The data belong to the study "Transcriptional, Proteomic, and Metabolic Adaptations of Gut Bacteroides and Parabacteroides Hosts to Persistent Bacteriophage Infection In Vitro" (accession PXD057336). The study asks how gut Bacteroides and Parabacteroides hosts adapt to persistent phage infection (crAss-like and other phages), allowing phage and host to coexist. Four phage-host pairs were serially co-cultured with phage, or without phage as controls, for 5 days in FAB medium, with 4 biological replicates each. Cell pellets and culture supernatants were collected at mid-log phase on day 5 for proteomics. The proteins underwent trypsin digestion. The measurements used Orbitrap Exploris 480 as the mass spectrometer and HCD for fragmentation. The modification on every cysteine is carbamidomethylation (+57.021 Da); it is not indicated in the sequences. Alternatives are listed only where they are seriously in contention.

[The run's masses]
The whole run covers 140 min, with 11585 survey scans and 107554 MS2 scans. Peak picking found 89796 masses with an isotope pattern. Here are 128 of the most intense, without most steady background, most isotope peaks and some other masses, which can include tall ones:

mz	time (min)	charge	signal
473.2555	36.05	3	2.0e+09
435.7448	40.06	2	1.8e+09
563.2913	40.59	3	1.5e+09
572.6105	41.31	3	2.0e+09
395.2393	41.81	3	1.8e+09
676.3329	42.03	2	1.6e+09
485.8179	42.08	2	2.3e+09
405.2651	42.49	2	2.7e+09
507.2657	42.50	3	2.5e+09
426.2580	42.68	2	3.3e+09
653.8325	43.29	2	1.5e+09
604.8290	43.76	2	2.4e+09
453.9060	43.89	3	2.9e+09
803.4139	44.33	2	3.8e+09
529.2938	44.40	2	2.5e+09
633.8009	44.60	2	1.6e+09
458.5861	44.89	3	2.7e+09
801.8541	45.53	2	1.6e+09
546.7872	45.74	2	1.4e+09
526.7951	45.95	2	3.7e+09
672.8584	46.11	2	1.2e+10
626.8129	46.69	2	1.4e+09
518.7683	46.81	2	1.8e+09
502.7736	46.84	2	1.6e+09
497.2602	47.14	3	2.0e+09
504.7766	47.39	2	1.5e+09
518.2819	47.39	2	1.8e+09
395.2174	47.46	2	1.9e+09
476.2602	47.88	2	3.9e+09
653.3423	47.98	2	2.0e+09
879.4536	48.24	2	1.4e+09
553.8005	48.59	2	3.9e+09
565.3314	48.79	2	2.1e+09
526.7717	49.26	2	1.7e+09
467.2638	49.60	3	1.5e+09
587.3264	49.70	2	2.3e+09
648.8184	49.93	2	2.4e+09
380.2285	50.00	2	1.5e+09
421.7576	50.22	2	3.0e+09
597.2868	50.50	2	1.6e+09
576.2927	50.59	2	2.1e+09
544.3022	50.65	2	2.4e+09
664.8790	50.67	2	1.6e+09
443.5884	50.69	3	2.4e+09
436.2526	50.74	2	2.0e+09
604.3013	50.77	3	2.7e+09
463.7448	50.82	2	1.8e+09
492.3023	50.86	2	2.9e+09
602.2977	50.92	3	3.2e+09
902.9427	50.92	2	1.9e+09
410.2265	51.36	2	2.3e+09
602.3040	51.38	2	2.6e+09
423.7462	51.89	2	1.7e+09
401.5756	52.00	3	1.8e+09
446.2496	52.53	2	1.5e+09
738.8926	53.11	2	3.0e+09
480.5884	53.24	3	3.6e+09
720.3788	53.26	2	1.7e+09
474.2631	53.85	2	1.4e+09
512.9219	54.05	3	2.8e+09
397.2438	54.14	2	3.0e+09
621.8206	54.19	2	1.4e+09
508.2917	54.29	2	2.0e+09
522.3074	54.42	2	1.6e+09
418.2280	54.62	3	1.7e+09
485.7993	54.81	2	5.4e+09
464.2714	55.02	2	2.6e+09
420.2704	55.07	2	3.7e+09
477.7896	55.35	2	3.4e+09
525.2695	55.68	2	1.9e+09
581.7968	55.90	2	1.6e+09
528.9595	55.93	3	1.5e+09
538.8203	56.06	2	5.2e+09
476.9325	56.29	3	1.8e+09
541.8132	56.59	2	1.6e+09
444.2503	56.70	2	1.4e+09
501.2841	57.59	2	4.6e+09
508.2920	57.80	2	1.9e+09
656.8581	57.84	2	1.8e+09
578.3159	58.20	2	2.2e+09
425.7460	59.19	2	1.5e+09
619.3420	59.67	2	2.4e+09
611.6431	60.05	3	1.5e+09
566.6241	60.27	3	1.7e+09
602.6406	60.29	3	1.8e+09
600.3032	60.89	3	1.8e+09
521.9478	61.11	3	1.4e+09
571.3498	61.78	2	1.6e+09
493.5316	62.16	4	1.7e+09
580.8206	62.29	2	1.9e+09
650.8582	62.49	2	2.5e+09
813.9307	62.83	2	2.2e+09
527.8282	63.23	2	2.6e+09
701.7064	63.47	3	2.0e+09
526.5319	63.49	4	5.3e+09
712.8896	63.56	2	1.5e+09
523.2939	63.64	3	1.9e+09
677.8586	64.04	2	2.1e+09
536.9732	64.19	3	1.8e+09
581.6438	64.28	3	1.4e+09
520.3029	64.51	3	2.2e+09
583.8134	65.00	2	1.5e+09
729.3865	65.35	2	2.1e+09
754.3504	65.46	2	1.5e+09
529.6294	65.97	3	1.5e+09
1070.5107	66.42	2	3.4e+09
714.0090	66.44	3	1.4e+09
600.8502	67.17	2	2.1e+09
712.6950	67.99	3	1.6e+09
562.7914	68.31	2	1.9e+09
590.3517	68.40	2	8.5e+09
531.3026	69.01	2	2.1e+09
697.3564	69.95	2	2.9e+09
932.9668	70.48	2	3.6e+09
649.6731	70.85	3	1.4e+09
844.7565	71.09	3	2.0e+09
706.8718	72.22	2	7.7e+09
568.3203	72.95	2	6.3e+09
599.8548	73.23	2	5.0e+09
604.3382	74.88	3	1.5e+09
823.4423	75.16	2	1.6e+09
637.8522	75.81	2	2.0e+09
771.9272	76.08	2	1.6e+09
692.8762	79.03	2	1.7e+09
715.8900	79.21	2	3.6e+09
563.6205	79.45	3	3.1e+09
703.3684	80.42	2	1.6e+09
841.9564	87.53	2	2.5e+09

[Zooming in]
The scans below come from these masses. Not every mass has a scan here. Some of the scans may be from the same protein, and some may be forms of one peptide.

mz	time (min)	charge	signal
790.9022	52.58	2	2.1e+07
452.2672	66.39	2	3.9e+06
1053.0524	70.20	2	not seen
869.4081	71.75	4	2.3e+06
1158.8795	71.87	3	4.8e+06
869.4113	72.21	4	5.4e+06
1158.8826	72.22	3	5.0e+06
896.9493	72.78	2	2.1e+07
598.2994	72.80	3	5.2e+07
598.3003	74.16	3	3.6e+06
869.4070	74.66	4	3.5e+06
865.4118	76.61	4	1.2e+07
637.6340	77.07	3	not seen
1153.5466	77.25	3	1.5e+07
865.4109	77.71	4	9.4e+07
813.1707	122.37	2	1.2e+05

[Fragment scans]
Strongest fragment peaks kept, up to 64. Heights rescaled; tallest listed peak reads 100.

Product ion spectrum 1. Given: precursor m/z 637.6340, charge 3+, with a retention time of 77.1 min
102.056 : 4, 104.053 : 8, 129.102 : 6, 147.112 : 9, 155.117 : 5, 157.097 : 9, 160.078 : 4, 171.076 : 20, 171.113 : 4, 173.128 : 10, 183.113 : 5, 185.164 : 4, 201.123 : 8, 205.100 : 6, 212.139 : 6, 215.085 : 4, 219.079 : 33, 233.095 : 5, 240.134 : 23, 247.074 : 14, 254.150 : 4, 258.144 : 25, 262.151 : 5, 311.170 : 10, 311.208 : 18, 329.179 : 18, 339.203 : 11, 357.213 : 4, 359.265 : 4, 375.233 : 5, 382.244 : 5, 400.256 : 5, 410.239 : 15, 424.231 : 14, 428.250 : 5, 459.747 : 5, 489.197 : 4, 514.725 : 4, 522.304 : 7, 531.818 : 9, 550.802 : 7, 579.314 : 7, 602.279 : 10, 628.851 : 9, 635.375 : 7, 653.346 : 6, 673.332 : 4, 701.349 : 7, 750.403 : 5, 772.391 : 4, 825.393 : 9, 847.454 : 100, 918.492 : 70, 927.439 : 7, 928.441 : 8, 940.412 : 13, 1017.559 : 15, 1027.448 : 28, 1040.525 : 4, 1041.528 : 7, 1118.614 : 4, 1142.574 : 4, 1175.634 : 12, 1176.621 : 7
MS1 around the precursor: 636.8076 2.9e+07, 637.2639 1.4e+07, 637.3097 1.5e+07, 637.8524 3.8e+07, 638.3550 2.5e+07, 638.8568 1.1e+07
Matched peaks: none made
Plausible peptides: none found
Seems to contain ions of: VGTVAPDFELVK (2+, m/z 637.85): 147.112 y(1) | 157.097 b(2) | 258.144 b(3) | 357.213 b(4) | 359.265 y(3) | 428.250 b(5) | 635.375 y(5) | 750.403 y(6) | 847.454 y(7) | 918.492 y(8) | 1017.559 y(9) | 1118.614 y(10) | 1175.634 y(11)

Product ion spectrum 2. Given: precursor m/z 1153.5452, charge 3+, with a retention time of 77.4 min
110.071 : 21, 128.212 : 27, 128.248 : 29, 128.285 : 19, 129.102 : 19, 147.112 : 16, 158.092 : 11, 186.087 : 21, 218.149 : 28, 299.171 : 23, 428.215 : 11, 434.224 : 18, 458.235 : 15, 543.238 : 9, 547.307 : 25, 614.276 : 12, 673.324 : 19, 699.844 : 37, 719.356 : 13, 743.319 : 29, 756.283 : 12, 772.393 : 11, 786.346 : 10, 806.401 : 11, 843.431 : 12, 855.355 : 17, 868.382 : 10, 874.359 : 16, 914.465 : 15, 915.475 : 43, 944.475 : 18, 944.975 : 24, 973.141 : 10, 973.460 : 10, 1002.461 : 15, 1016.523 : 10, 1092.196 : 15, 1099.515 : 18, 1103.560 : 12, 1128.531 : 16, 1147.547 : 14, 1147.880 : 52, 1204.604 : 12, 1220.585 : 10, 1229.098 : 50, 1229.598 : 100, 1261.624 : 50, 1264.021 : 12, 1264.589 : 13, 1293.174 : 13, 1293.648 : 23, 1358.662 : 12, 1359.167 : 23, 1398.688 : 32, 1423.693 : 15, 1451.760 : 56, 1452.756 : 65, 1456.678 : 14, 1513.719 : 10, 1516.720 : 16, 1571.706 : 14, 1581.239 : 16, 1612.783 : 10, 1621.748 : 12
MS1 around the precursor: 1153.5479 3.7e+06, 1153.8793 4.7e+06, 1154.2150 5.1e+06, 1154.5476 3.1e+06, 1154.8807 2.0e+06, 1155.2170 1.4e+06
Matched peaks: 147.112 y(1) +K | 218.149 y(2) +A | 434.224 y(4) +SE | 547.307 y(5) +I | 719.356 y(7) +GD | 915.475 y(9) +PV | 1016.523 y(10) +T | 1103.560 y(11) +S | 1204.604 y(12) +T | 1261.624 y(13) +G | 1398.688 y(14) +H | 699.844 y(14)++ | 806.401 y(16)++ +NV | 944.475 y(18)++ +YI | 1229.098 y(23)++ | 1358.662 y(25)++ +MK | 186.087 b(2) +NA | 299.171 b(3) +L | 428.215 b(4) +E | 543.238 b(5) +D | 614.276 b(6) +A | 743.319 b(7) +E | 874.359 b(8) +M | 1002.461 b(9) +K | 1099.515 b(10) +P | 786.346 b(14)++ | 129.102 y(1)-H2O | 1220.585 y(23)-NH3++ | 158.092 a(2) | 1147.547 prec-H2O+++ | 1147.880 prec-NH3+++ | 110.071 imm. H | 944.975 y(18)++ M+1 | 1229.598 y(23)++ M+1 | 1359.167 y(25)++ M+1
Plausible peptides:
- NALEDAEMKPEEVDYINVHGTSTPVGDISEAK	99%

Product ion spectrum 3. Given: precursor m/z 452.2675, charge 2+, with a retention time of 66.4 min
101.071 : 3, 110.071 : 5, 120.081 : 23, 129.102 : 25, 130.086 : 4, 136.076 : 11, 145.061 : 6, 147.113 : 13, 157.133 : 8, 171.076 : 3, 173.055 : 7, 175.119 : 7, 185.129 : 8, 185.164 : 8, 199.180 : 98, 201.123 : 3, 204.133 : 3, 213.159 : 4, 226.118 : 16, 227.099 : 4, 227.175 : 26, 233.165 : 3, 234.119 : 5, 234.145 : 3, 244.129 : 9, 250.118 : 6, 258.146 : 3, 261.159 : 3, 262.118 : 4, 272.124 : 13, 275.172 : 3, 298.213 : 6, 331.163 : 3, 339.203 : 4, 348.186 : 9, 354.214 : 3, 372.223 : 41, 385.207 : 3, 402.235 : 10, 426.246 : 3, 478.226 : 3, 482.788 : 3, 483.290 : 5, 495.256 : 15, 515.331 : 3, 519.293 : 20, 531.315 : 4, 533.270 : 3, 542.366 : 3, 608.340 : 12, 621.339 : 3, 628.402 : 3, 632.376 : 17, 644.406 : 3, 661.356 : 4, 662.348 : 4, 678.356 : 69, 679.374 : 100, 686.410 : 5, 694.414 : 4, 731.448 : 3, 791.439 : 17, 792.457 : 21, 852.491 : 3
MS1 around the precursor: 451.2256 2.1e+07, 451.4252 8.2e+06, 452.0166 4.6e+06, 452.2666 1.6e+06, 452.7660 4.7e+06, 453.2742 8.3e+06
Matched peaks: none made
Plausible peptides: unidentified

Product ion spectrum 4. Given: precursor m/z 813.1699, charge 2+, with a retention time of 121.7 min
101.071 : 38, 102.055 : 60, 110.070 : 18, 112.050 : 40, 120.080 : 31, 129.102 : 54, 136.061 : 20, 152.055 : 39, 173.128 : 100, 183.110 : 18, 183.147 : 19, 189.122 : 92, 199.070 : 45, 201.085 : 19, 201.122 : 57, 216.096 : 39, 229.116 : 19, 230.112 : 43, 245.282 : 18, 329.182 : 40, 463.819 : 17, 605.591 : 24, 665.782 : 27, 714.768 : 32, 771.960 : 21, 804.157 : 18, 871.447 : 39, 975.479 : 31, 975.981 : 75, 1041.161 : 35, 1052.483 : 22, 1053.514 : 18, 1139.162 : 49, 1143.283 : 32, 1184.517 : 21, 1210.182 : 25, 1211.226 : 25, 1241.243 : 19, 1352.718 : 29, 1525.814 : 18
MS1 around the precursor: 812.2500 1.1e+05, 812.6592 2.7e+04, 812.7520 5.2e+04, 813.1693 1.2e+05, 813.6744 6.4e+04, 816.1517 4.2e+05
Matched peaks: none made
Plausible peptides: no peptide assigned

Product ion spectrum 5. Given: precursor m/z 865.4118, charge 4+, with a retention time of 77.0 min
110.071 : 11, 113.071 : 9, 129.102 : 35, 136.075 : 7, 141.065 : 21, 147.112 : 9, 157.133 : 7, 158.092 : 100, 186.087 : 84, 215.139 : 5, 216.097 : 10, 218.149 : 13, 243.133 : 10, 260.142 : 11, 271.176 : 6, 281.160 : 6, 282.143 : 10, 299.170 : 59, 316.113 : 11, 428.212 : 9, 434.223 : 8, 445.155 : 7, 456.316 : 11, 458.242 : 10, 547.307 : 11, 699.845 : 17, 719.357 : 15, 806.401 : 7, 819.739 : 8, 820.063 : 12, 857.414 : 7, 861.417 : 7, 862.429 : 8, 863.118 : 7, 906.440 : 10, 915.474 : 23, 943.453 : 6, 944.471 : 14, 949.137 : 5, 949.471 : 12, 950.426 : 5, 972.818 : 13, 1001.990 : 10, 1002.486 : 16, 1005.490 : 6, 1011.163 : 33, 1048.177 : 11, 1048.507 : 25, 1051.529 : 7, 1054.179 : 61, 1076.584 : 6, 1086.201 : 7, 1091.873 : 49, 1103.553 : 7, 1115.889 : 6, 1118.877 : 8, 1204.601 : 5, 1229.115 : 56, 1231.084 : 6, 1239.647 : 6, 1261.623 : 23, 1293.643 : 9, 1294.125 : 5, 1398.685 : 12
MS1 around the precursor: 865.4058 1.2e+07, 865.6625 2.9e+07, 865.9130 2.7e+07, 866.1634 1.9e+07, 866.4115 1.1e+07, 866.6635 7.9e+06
The same neutral mass as scan 2, at another charge and at about the same time. The peaks in common include scan 2's y(9), y(11), y(12), y(13), y(14), y(14)++, y(16)++ and y(18)++.
Matched peaks: 147.112 y(1) +K | 218.149 y(2) +A | 434.223 y(4) +SE | 547.307 y(5) +I | 719.357 y(7) +GD | 915.474 y(9) +PV | 458.242 y(9)++ | 1103.553 y(11) +ST | 1204.601 y(12) +T | 1261.623 y(13) +G | 1398.685 y(14) +H | 699.845 y(14)++ | 806.401 y(16)++ +NV | 944.471 y(18)++ +YI | 1001.990 y(19)++ +D | 1051.529 y(20)++ +V | 819.739 y(23)+++ +PEE | 862.429 y(24)+++ +K | 186.087 b(2) +NA | 299.170 b(3) +L | 428.212 b(4) +E | 129.102 y(1)-H2O | 281.160 b(3)-H2O | 282.143 b(3)-NH3 | 158.092 a(2) | 271.176 a(3) | 215.139 internal LE-CO | 243.133 internal LE | 260.142 internal MK | 316.113 internal EDA | 445.155 internal EDAE | 110.071 imm. H | 136.075 imm. Y | 1002.486 y(19)++ M+1
Plausible peptides:
- NALEDAEMKPEEVDYINVHGTSTPVGDISEAK	99%

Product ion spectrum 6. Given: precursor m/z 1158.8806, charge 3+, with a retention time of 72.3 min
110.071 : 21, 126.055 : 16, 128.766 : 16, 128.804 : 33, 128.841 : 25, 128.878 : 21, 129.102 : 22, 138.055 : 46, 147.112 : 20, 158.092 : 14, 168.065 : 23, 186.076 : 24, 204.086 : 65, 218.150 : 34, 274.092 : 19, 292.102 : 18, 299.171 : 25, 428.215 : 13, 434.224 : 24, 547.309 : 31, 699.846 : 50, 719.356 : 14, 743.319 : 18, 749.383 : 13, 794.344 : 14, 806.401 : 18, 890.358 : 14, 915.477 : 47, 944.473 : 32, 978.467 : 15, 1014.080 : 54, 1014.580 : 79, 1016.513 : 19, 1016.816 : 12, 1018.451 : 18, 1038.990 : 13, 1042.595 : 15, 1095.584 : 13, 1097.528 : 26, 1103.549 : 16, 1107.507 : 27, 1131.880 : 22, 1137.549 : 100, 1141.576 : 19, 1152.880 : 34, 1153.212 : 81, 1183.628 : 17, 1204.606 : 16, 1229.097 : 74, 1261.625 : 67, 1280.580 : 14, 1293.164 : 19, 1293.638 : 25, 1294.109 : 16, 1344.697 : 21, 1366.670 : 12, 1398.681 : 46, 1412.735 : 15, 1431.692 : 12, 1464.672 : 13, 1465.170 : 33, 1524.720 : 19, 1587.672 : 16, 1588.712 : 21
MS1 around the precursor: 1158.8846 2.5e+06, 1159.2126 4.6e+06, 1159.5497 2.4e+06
Relative to scan 5, the neutral mass is about 16.00 Da heavier. Recurring here: scan 5's y(9), y(11), y(12), y(13), y(14), y(14)++, y(16)++ and y(18)++.
Matched peaks: 147.112 y(1) +K | 218.150 y(2) +A | 434.224 y(4) +SE | 547.309 y(5) +I | 719.356 y(7) +GD | 915.477 y(9) +PV | 1016.513 y(10) +T | 1103.549 y(11) +S | 1204.606 y(12) +T | 1261.625 y(13) +G | 1398.681 y(14) +H | 699.846 y(14)++ | 749.383 y(15)++ +V | 806.401 y(16)++ +N | 944.473 y(18)++ +YI | 1229.097 y(23)++ | 1366.670 y(25)++ +M[+15.9949]K | 1588.712 y(29)++ | 299.171 b(3) +NAL | 428.215 b(4) +E | 743.319 b(7) +DAE | 890.358 b(8) +M[+15.9949] | 1018.451 b(9) +K | 1587.672 b(14) | 794.344 b(14)++ | 1107.507 b(19)++ | 1280.580 b(23)++ | 1464.672 b(27)++ | 129.102 y(1)-H2O | 158.092 a(2) | 1137.549 prec-CH4SO+++ | 1152.880 prec-H2O+++ | 1153.212 prec-NH3+++ | 110.071 imm. H | 1465.170 b(27)++ M+1
Plausible peptides:
- NALEDAEM[+15.9949]KPEEVDYINVHGTSTPVGDISEAK	99%

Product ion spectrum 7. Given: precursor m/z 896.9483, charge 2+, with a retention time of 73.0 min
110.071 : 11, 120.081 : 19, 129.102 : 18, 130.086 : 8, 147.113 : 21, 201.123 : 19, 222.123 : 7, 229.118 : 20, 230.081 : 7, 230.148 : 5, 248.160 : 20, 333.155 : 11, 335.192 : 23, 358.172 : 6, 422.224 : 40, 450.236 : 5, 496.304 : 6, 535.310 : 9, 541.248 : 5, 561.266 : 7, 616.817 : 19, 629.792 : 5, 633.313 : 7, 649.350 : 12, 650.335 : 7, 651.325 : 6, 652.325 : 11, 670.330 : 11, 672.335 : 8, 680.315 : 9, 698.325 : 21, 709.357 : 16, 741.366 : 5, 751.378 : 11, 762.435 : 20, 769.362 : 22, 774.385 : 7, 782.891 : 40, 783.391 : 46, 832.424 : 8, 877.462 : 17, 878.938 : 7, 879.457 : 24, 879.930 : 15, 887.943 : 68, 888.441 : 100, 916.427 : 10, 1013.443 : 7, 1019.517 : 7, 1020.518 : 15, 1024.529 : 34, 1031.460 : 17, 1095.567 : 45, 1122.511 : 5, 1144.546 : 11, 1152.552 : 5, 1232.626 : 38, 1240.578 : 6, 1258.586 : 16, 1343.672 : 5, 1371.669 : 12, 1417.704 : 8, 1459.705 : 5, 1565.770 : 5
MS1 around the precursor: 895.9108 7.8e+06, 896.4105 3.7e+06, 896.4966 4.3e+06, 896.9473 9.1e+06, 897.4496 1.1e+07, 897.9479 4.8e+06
Matched peaks: 147.113 y(1) +K | 248.160 y(2) +T | 335.192 y(3) +S | 422.224 y(4) +S | 535.310 y(5) +I | 649.350 y(6) +N | 762.435 y(7) +L | 877.462 y(8) +D | 1024.529 y(9) +F | 1095.567 y(10) +A | 1232.626 y(11) +H | 616.817 y(11)++ | 1417.704 y(13) +GQ | 709.357 y(13)++ | 782.891 y(14)++ +F | 832.424 y(15)++ +V | 229.118 b(2) +EV | 561.266 b(5) +FGQ | 698.325 b(6) +H | 769.362 b(7) +A | 916.427 b(8) +F | 1031.460 b(9) +D | 1144.546 b(10) +L | 1258.586 b(11) +N | 629.792 b(11)++ | 1371.669 b(12) +I | 129.102 y(1)-H2O | 130.086 y(1)-NH3 | 230.148 y(2)-H2O | 672.335 y(12)-NH3++ | 774.385 y(14)-NH3++ | 358.172 b(3)-H2O | 680.315 b(6)-H2O | 1013.443 b(9)-H2O | 1240.578 b(11)-H2O | 201.123 a(2) | 670.330 a(6) | 741.366 a(7) | 1343.672 a(12) | 887.943 prec-H2O++ | 888.441 prec-NH3++ | 333.155 internal FGQ | 110.071 imm. H | 120.081 imm. F | 783.391 y(14)++ M+1
Plausible peptides:
- EVFGQHAFDLNISSTK	99%

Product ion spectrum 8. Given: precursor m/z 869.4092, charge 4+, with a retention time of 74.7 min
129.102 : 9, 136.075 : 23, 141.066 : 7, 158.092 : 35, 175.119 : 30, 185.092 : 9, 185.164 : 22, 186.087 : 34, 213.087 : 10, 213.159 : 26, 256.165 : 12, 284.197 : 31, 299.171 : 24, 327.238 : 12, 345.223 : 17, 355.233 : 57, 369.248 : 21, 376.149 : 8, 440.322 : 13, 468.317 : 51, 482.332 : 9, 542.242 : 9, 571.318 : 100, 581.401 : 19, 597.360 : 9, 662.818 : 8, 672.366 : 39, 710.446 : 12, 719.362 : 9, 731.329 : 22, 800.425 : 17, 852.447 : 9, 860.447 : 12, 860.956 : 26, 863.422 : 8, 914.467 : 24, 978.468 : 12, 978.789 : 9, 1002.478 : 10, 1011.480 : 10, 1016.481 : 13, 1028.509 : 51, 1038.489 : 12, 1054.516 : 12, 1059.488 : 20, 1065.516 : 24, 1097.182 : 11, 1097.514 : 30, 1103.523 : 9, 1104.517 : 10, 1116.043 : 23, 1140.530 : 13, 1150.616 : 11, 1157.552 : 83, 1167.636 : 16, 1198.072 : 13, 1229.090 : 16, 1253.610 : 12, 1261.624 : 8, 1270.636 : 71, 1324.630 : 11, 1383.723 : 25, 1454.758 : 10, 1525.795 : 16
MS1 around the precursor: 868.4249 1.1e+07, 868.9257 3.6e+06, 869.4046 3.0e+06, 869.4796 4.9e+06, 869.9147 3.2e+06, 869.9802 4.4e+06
Same neutral mass as scan 6, at another charge, but 2 min later. The peaks in common include that scan's b(3), y(7), y(13) and y(23)++.
Matched peaks: 719.362 y(7) | 1261.624 y(13) | 1116.043 y(21)++ | 1229.090 y(23)++ +PE | 1016.481 y(28)+++ | 1059.488 y(29)+++ +E | 1097.182 y(30)+++ +L | 186.087 b(2) +NA | 299.171 b(3) +L | 129.102 y(1)-H2O | 158.092 a(2) | 136.075 imm. Y | 1097.514 y(30)+++ M+1
Plausible peptides:
- NALEDAEM[+15.9949]KPEEVDYINVHGTSTPVGDISEAK	60%
Likely co-fragmented peptide: IVAALLENNQTPEGIR (2+, m/z 869.48): 175.119 y(1) | 213.159 b(2) | 284.197 b(3) | 345.223 y(3) | 355.233 b(4) | 468.317 b(5) | 571.318 y(5) | 581.401 b(6) | 672.366 y(6) | 710.446 b(7) | 800.425 y(7) | 914.467 y(8) | 1028.509 y(9) | 1157.552 y(10) | 1167.636 b(11) | 1270.636 y(11) | 1383.723 y(12) | 1454.758 y(13) | 1525.795 y(14)

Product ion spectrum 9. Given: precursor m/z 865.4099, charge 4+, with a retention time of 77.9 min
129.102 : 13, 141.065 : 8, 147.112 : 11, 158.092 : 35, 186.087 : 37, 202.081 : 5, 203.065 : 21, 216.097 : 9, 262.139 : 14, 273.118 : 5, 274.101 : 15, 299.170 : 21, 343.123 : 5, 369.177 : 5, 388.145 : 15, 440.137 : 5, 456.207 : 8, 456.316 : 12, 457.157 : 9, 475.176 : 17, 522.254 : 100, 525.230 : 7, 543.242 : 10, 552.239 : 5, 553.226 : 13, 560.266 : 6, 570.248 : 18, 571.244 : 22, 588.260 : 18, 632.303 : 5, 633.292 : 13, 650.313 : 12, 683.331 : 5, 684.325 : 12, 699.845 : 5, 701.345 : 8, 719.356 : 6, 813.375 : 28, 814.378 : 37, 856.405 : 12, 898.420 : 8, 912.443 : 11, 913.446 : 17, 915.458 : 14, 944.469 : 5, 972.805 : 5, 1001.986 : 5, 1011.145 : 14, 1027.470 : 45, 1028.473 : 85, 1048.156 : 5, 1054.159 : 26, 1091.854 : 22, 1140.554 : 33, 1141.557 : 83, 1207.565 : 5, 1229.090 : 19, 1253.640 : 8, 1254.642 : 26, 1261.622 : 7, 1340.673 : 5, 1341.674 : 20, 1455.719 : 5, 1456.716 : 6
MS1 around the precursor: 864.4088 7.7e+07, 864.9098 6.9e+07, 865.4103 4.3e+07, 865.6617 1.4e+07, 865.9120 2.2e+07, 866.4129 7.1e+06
The same neutral mass as scan 2, at another charge and at about the same time. Shared peaks include scan 2's b(3), b(5), y(1), y(7), y(13), y(14)++, y(18)++ and y(23)++.
Matched peaks: 147.112 y(1) +K | 719.356 y(7) | 1261.622 y(13) | 699.845 y(14)++ +H | 944.469 y(18)++ | 1001.986 y(19)++ +D | 701.345 y(20)+++ +V | 1229.090 y(23)++ +PEE | 972.805 y(27)+++ | 1011.145 y(28)+++ +D | 1054.159 y(29)+++ +E | 1091.854 y(30)+++ +L | 186.087 b(2) +NA | 299.170 b(3) +L | 543.242 b(5) +ED | 129.102 y(1)-H2O | 525.230 b(5)-H2O | 158.092 a(2) | 369.177 internal PVGD
Plausible peptides:
- NALEDAEMKPEEVDYINVHGTSTPVGDISEAK	90%
Likely co-fragmented peptide: SDANSLIDVYQPYDK (2+, m/z 864.41): 203.065 b(2) | 262.139 y(2) | 274.101 b(3) | 388.145 b(4) | 475.176 b(5) | 522.254 y(4) | 588.260 b(6) | 650.313 y(5) | 813.375 y(6) | 912.443 y(7) | 1027.470 y(8) | 1140.554 y(9) | 1253.640 y(10) | 1340.673 y(11)

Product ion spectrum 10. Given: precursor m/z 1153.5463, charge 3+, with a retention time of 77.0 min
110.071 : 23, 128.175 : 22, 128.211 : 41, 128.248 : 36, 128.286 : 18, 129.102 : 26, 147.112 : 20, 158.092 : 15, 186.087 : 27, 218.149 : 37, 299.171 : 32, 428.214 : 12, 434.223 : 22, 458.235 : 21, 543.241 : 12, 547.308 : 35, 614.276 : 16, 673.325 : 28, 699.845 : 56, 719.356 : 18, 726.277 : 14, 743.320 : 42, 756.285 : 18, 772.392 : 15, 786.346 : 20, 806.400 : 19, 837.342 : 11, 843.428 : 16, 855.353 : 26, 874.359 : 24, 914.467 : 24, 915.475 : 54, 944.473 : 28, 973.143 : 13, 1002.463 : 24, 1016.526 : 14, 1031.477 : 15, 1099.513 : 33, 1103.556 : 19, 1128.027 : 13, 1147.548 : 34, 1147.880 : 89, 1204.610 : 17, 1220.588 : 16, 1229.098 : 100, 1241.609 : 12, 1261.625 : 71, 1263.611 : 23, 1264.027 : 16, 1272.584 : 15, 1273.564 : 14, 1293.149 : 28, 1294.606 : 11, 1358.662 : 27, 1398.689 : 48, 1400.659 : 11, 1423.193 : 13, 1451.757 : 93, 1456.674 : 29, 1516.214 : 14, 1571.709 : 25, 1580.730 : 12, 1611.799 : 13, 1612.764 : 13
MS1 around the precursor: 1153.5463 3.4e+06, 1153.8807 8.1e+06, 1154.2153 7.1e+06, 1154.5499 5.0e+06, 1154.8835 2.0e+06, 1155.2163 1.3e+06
The same neutral mass as scan 5, at another charge and at about the same time. Shared peaks include that scan's y(9), y(11), y(12), y(13), y(14), y(14)++, y(16)++ and y(18)++.
Matched peaks: 147.112 y(1) +K | 218.149 y(2) +A | 434.223 y(4) +SE | 547.308 y(5) +I | 719.356 y(7) +GD | 915.475 y(9) +PV | 1016.526 y(10) +T | 1103.556 y(11) +S | 1204.610 y(12) +T | 1261.625 y(13) +G | 1398.689 y(14) +H | 699.845 y(14)++ | 1611.799 y(16) +NV | 806.400 y(16)++ | 944.473 y(18)++ +YI | 1229.098 y(23)++ | 1293.149 y(24)++ +K | 1358.662 y(25)++ +M | 1423.193 y(26)++ +E | 1516.214 y(28)++ +DA | 1580.730 y(29)++ +E | 186.087 b(2) +NA | 299.171 b(3) +L | 428.214 b(4) +E | 543.241 b(5) +D | 614.276 b(6) +A | 743.320 b(7) +E | 874.359 b(8) +M | 1002.463 b(9) +K | 1099.513 b(10) +P | 1456.674 b(13) +EEV | 786.346 b(14)++ +D | 1128.027 b(20)++ | 1272.584 b(23)++ +TST | 129.102 y(1)-H2O | 1220.588 y(23)-NH3++ | 158.092 a(2) | 1147.548 prec-H2O+++ | 1147.880 prec-NH3+++ | 110.071 imm. H
Plausible peptides:
- NALEDAEMKPEEVDYINVHGTSTPVGDISEAK	99%
Likely co-fragmented peptide: VDSYGSM[+15.9949]VPINNVAAVNTPDAR (2+, m/z 1153.56): 458.235 y(4) | 673.325 y(6) | 756.285 b(7) | 772.392 y(7) | 843.428 y(8) | 855.353 b(8) | 914.467 y(9) | 1451.757 y(14)

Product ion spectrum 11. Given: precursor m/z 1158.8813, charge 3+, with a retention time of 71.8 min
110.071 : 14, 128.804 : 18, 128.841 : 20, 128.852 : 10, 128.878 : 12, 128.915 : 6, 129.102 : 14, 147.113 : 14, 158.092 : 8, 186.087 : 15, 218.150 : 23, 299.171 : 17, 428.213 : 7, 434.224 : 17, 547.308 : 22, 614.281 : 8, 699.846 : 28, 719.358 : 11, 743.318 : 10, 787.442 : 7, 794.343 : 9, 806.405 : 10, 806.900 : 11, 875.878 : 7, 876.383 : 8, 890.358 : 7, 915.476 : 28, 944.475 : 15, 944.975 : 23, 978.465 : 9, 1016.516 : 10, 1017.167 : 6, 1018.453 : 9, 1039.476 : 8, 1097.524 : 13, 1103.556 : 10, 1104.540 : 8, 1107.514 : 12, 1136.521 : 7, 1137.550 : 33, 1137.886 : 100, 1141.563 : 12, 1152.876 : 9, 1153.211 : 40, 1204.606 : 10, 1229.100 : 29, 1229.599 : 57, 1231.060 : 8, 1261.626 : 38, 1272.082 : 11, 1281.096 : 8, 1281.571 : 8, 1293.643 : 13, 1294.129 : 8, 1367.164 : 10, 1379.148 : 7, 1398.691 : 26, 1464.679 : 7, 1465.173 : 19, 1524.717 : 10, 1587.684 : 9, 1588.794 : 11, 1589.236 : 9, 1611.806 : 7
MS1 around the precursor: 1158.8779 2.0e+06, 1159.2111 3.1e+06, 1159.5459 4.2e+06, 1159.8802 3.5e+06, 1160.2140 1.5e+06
Same precursor as scan 6 and at about the same time. Recurring here: scan 6's y(11), y(12), y(13), y(14), y(14)++, y(16)++, y(18)++ and y(23)++.
Matched peaks: 147.113 y(1) +K | 218.150 y(2) +A | 434.224 y(4) +SE | 547.308 y(5) +I | 719.358 y(7) +GD | 915.476 y(9) +PV | 1016.516 y(10) +T | 1103.556 y(11) +S | 1204.606 y(12) +T | 1261.626 y(13) +G | 1398.691 y(14) +H | 699.846 y(14)++ | 1611.806 y(16) +NV | 806.405 y(16)++ | 944.475 y(18)++ +YI | 1229.100 y(23)++ | 186.087 b(2) +NA | 299.171 b(3) +L | 428.213 b(4) +E | 614.281 b(6) +DA | 743.318 b(7) +E | 890.358 b(8) +M[+15.9949] | 1018.453 b(9) +K | 1587.684 b(14) | 794.343 b(14)++ | 875.878 b(15)++ +Y | 1107.514 b(19)++ | 1464.679 b(27)++ | 129.102 y(1)-H2O | 158.092 a(2) | 1137.550 prec-CH4SO+++ | 1152.876 prec-H2O+++ | 1153.211 prec-NH3+++ | 110.071 imm. H | 806.900 y(16)++ M+1 | 876.383 b(15)++ M+1 | 944.975 y(18)++ M+1 | 1137.886 prec-CH4SO+++ M+1 | 1229.599 y(23)++ M+1 | 1465.173 b(27)++ M+1
Plausible peptides:
- NALEDAEM[+15.9949]KPEEVDYINVHGTSTPVGDISEAK	99%

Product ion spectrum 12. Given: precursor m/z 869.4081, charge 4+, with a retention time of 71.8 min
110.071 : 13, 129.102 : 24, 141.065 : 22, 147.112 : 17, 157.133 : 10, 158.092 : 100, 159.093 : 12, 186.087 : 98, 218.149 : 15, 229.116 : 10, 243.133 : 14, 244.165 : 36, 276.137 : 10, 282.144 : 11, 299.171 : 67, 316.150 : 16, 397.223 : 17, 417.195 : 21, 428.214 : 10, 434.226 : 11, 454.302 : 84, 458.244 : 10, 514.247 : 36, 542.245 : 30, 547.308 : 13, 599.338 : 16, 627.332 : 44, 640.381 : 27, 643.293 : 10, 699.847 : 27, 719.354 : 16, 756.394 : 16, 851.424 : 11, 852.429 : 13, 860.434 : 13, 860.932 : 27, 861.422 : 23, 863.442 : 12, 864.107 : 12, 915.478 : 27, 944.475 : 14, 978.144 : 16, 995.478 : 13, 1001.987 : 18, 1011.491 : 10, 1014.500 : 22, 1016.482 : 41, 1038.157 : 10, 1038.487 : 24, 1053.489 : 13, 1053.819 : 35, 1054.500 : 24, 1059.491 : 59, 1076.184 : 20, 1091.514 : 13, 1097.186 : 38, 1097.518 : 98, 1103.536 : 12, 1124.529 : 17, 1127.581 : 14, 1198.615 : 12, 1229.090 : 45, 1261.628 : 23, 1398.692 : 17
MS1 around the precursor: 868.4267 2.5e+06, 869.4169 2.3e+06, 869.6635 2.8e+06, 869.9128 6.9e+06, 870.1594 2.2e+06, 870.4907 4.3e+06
Same neutral mass as scan 6, at another charge. Shared peaks include that scan's y(5), y(7), y(9), y(13), y(14), y(14)++, y(18)++ and y(23)++.
Matched peaks: 147.112 y(1) +K | 218.149 y(2) +A | 434.226 y(4) +SE | 547.308 y(5) +I | 719.354 y(7) +GD | 915.478 y(9) +PV | 458.244 y(9)++ | 1261.628 y(13) | 1398.692 y(14) +H | 699.847 y(14)++ | 944.475 y(18)++ | 1001.987 y(19)++ +D | 1229.090 y(23)++ | 978.144 y(27)+++ | 1016.482 y(28)+++ +D | 1059.491 y(29)+++ +E | 1097.186 y(30)+++ +L | 186.087 b(2) +NA | 299.171 b(3) +L | 428.214 b(4) +E | 129.102 y(1)-H2O | 417.195 y(4)-NH3 | 282.144 b(3)-NH3 | 158.092 a(2) | 229.116 internal EV | 243.133 internal LE | 276.137 internal M[+15.9949]K | 316.150 internal DIS | 110.071 imm. H | 1097.518 y(30)+++ M+1
Plausible peptides:
- NALEDAEM[+15.9949]KPEEVDYINVHGTSTPVGDISEAK	99%

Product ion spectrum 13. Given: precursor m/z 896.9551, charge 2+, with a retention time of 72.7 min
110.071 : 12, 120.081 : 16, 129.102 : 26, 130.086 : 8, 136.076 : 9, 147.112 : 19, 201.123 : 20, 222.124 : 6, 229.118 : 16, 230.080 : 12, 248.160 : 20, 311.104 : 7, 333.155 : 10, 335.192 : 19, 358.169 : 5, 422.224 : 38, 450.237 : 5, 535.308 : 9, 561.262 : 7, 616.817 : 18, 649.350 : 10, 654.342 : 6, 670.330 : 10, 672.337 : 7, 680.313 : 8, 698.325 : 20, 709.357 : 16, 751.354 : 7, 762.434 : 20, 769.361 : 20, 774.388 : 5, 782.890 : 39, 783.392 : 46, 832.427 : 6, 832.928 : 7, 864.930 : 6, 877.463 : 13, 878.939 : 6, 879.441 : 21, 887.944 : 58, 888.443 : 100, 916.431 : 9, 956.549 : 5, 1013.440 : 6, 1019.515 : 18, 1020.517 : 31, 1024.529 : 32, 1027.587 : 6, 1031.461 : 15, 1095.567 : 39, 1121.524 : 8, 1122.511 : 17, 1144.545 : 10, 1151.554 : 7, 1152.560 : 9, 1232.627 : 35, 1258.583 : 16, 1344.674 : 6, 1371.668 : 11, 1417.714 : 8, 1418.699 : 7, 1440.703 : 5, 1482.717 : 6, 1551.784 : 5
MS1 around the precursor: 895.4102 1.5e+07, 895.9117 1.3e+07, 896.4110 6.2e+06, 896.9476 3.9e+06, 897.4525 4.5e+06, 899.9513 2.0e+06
Same precursor as scan 7 and at about the same time. Recurring here: scan 7's y(9), y(10), y(11), y(11)++, y(13), y(13)++, y(14)++ and y(15)++.
Matched peaks: 147.112 y(1) +K | 248.160 y(2) +T | 335.192 y(3) +S | 422.224 y(4) +S | 535.308 y(5) +I | 649.350 y(6) +N | 762.434 y(7) +L | 877.463 y(8) +D | 1024.529 y(9) +F | 1095.567 y(10) +A | 1232.627 y(11) +H | 616.817 y(11)++ | 1417.714 y(13) +GQ | 709.357 y(13)++ | 782.890 y(14)++ +F | 832.427 y(15)++ +V | 229.118 b(2) +EV | 561.262 b(5) +FGQ | 698.325 b(6) +H | 769.361 b(7) +A | 916.431 b(8) +F | 1031.461 b(9) +D | 1144.545 b(10) +L | 1258.583 b(11) +N | 1371.668 b(12) +I | 129.102 y(1)-H2O | 130.086 y(1)-NH3 | 672.337 y(12)-NH3++ | 680.313 b(6)-H2O | 751.354 b(7)-H2O | 1013.440 b(9)-H2O | 201.123 a(2) | 670.330 a(6) | 887.944 prec-H2O++ | 333.155 internal FGQ | 110.071 imm. H | 120.081 imm. F | 783.392 y(14)++ M+1 | 832.928 y(15)++ M+1 | 888.443 prec-H2O++ M+1
Plausible peptides:
- EVFGQHAFDLNISSTK	90%

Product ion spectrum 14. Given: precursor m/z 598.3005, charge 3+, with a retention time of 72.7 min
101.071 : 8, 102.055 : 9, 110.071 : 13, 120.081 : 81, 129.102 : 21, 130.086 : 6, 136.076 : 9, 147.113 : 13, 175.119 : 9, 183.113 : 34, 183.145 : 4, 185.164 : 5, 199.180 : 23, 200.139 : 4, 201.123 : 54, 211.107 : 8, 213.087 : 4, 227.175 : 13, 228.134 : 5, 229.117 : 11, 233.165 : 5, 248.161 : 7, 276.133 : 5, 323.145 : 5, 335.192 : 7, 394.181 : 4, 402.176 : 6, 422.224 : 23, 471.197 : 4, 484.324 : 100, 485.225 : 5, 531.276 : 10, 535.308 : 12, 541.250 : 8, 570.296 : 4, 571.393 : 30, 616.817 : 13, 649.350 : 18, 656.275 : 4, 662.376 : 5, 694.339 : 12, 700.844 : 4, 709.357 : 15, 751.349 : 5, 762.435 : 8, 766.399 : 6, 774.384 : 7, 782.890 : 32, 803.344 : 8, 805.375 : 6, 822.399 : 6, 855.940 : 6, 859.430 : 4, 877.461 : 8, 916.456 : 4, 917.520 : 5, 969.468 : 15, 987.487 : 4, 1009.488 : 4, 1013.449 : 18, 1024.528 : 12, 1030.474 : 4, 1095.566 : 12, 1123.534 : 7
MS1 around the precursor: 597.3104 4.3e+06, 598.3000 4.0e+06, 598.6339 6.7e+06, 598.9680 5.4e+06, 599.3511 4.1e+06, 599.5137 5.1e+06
The same neutral mass as scan 7, at another charge and at about the same time. Shared peaks include scan 7's y(6), y(7), y(8), y(9), y(10), y(11)++, y(13)++ and y(14)++.
Matched peaks: 147.113 y(1) +K | 248.161 y(2) +T | 335.192 y(3) +S | 422.224 y(4) +S | 535.308 y(5) +I | 649.350 y(6) +N | 762.435 y(7) +L | 877.461 y(8) +D | 1024.528 y(9) +F | 1095.566 y(10) +A | 616.817 y(11)++ +H | 709.357 y(13)++ +GQ | 782.890 y(14)++ +F | 229.117 b(2) +EV | 129.102 y(1)-H2O | 130.086 y(1)-NH3 | 700.844 y(13)-NH3++ | 774.384 y(14)-NH3++ | 211.107 b(2)-H2O | 751.349 b(7)-H2O | 1013.449 b(9)-H2O | 102.055 a(1) | 201.123 a(2) | 200.139 internal LN-CO | 228.134 internal LN | 323.145 internal GQH | 394.181 internal GQHA | 471.197 internal HAFD | 101.071 imm. Q | 110.071 imm. H | 120.081 imm. F
Plausible peptides:
- EVFGQHAFDLNISSTK	99%
Likely co-fragmented peptide: LLFQYPDATK (2+, m/z 598.32): 227.175 b(2) | 531.276 y(5) | 694.339 y(6) | 822.399 y(7) | 969.468 y(8)

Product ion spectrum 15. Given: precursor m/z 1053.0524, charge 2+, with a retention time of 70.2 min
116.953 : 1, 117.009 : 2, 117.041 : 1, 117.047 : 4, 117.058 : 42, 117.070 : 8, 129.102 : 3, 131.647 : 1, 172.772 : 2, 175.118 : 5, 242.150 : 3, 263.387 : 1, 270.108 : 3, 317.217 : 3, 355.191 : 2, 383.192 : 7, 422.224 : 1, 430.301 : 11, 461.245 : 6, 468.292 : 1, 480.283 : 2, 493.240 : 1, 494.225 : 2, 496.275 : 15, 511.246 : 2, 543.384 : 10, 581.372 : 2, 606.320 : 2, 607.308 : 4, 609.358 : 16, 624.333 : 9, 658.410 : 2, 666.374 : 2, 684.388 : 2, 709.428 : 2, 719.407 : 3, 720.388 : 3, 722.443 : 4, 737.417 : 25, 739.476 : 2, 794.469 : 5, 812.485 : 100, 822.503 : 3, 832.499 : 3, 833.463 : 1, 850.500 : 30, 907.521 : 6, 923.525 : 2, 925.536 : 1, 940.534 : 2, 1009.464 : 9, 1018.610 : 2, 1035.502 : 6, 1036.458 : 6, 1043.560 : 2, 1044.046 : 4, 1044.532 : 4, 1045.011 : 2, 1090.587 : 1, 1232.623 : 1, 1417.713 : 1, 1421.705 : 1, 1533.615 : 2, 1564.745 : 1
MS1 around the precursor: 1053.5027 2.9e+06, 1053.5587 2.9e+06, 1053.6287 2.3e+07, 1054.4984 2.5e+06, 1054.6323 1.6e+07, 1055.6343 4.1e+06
Against scan 13, the neutral mass is about 312.19 Da heavier. The peaks in common include that scan's y(4), y(11) and y(13).
Matched peaks: 422.224 y(4) | 1232.623 y(11) | 1417.713 y(13) +GQ | 1564.745 y(14) +F | 129.102 y(1)-H2O | 606.320 b(11)-NH3++ | 1044.046 prec-H2O++ | 1044.532 prec-NH3++
Plausible peptides:
- AIKEVFGQHAFDLNISSTK	60%

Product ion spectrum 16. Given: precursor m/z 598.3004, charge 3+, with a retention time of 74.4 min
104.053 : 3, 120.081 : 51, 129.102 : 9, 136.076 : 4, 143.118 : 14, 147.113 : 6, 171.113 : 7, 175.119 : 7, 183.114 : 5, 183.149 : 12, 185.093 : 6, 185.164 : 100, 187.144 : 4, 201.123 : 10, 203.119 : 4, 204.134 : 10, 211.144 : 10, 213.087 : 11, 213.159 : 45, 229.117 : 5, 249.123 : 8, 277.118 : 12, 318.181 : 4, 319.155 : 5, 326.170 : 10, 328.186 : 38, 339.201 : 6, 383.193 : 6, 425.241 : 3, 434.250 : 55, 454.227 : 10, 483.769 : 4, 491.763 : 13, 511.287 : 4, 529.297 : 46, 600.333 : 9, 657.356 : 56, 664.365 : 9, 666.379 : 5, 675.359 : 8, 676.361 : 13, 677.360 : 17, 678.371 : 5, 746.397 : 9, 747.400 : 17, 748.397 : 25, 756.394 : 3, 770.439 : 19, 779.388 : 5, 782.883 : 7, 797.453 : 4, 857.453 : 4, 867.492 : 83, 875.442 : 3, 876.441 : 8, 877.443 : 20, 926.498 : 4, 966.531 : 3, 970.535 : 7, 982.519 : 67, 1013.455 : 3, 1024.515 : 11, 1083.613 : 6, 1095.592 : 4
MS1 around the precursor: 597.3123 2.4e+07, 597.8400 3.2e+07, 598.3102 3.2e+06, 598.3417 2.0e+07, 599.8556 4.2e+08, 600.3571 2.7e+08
Same precursor as scan 14, but 2 min later. Recurring here: scan 14's b(2), y(1), y(9) and y(14)++.
Matched peaks: 147.113 y(1) +K | 1024.515 y(9) | 782.883 y(14)++ | 229.117 b(2) +EV | 129.102 y(1)-H2O | 1013.455 b(9)-H2O | 201.123 a(2) | 120.081 imm. F
Plausible peptides:
- EVFGQHAFDLNISSTK	60%
Likely co-fragmented peptide: VIDPLGAPLDGK (2+, m/z 597.84): 204.134 y(2) | 213.159 b(2) | 328.186 b(3) | 425.241 b(4) | 529.297 y(5) | 600.333 y(6) | 657.356 y(7) | 666.379 b(7) | 770.439 y(8) | 867.492 y(9) | 982.519 y(10)

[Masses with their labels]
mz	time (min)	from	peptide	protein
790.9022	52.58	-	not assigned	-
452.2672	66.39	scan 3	not assigned	-
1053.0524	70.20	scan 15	AIKEVFGQHAFDLNISSTK (uncertain)	fabF, if the peptide is right
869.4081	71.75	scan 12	NALEDAEM[+15.9949]KPEEVDYINVHGTSTPVGDISEAK	fabF
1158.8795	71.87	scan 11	NALEDAEM[+15.9949]KPEEVDYINVHGTSTPVGDISEAK	fabF
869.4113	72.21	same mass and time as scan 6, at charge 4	NALEDAEM[+15.9949]KPEEVDYINVHGTSTPVGDISEAK	fabF
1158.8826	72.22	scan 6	NALEDAEM[+15.9949]KPEEVDYINVHGTSTPVGDISEAK	fabF
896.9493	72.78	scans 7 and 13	EVFGQHAFDLNISSTK	fabF
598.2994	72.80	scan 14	EVFGQHAFDLNISSTK	fabF
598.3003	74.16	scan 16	EVFGQHAFDLNISSTK (uncertain)	fabF, if the peptide is right
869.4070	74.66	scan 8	NALEDAEM[+15.9949]KPEEVDYINVHGTSTPVGDISEAK (uncertain)	fabF, if the peptide is right
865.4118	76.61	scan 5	NALEDAEMKPEEVDYINVHGTSTPVGDISEAK	fabF
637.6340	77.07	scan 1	not assigned	-
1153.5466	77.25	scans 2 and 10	NALEDAEMKPEEVDYINVHGTSTPVGDISEAK	fabF
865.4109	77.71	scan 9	NALEDAEMKPEEVDYINVHGTSTPVGDISEAK	fabF
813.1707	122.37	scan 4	not assigned	-

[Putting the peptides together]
- Scans 2, 5, 6, 7, 9, 10, 11, 12, 13 and 14: 2 peptides of 3-oxoacyl-[acyl-carrier-protein] synthase 2 (fabF, A0A3E4KRX8, Bacteroides intestinalis). These scans cover residues 289-320 and 324-339 of its 421 residues. Scans 8, 15 and 16 may belong here too.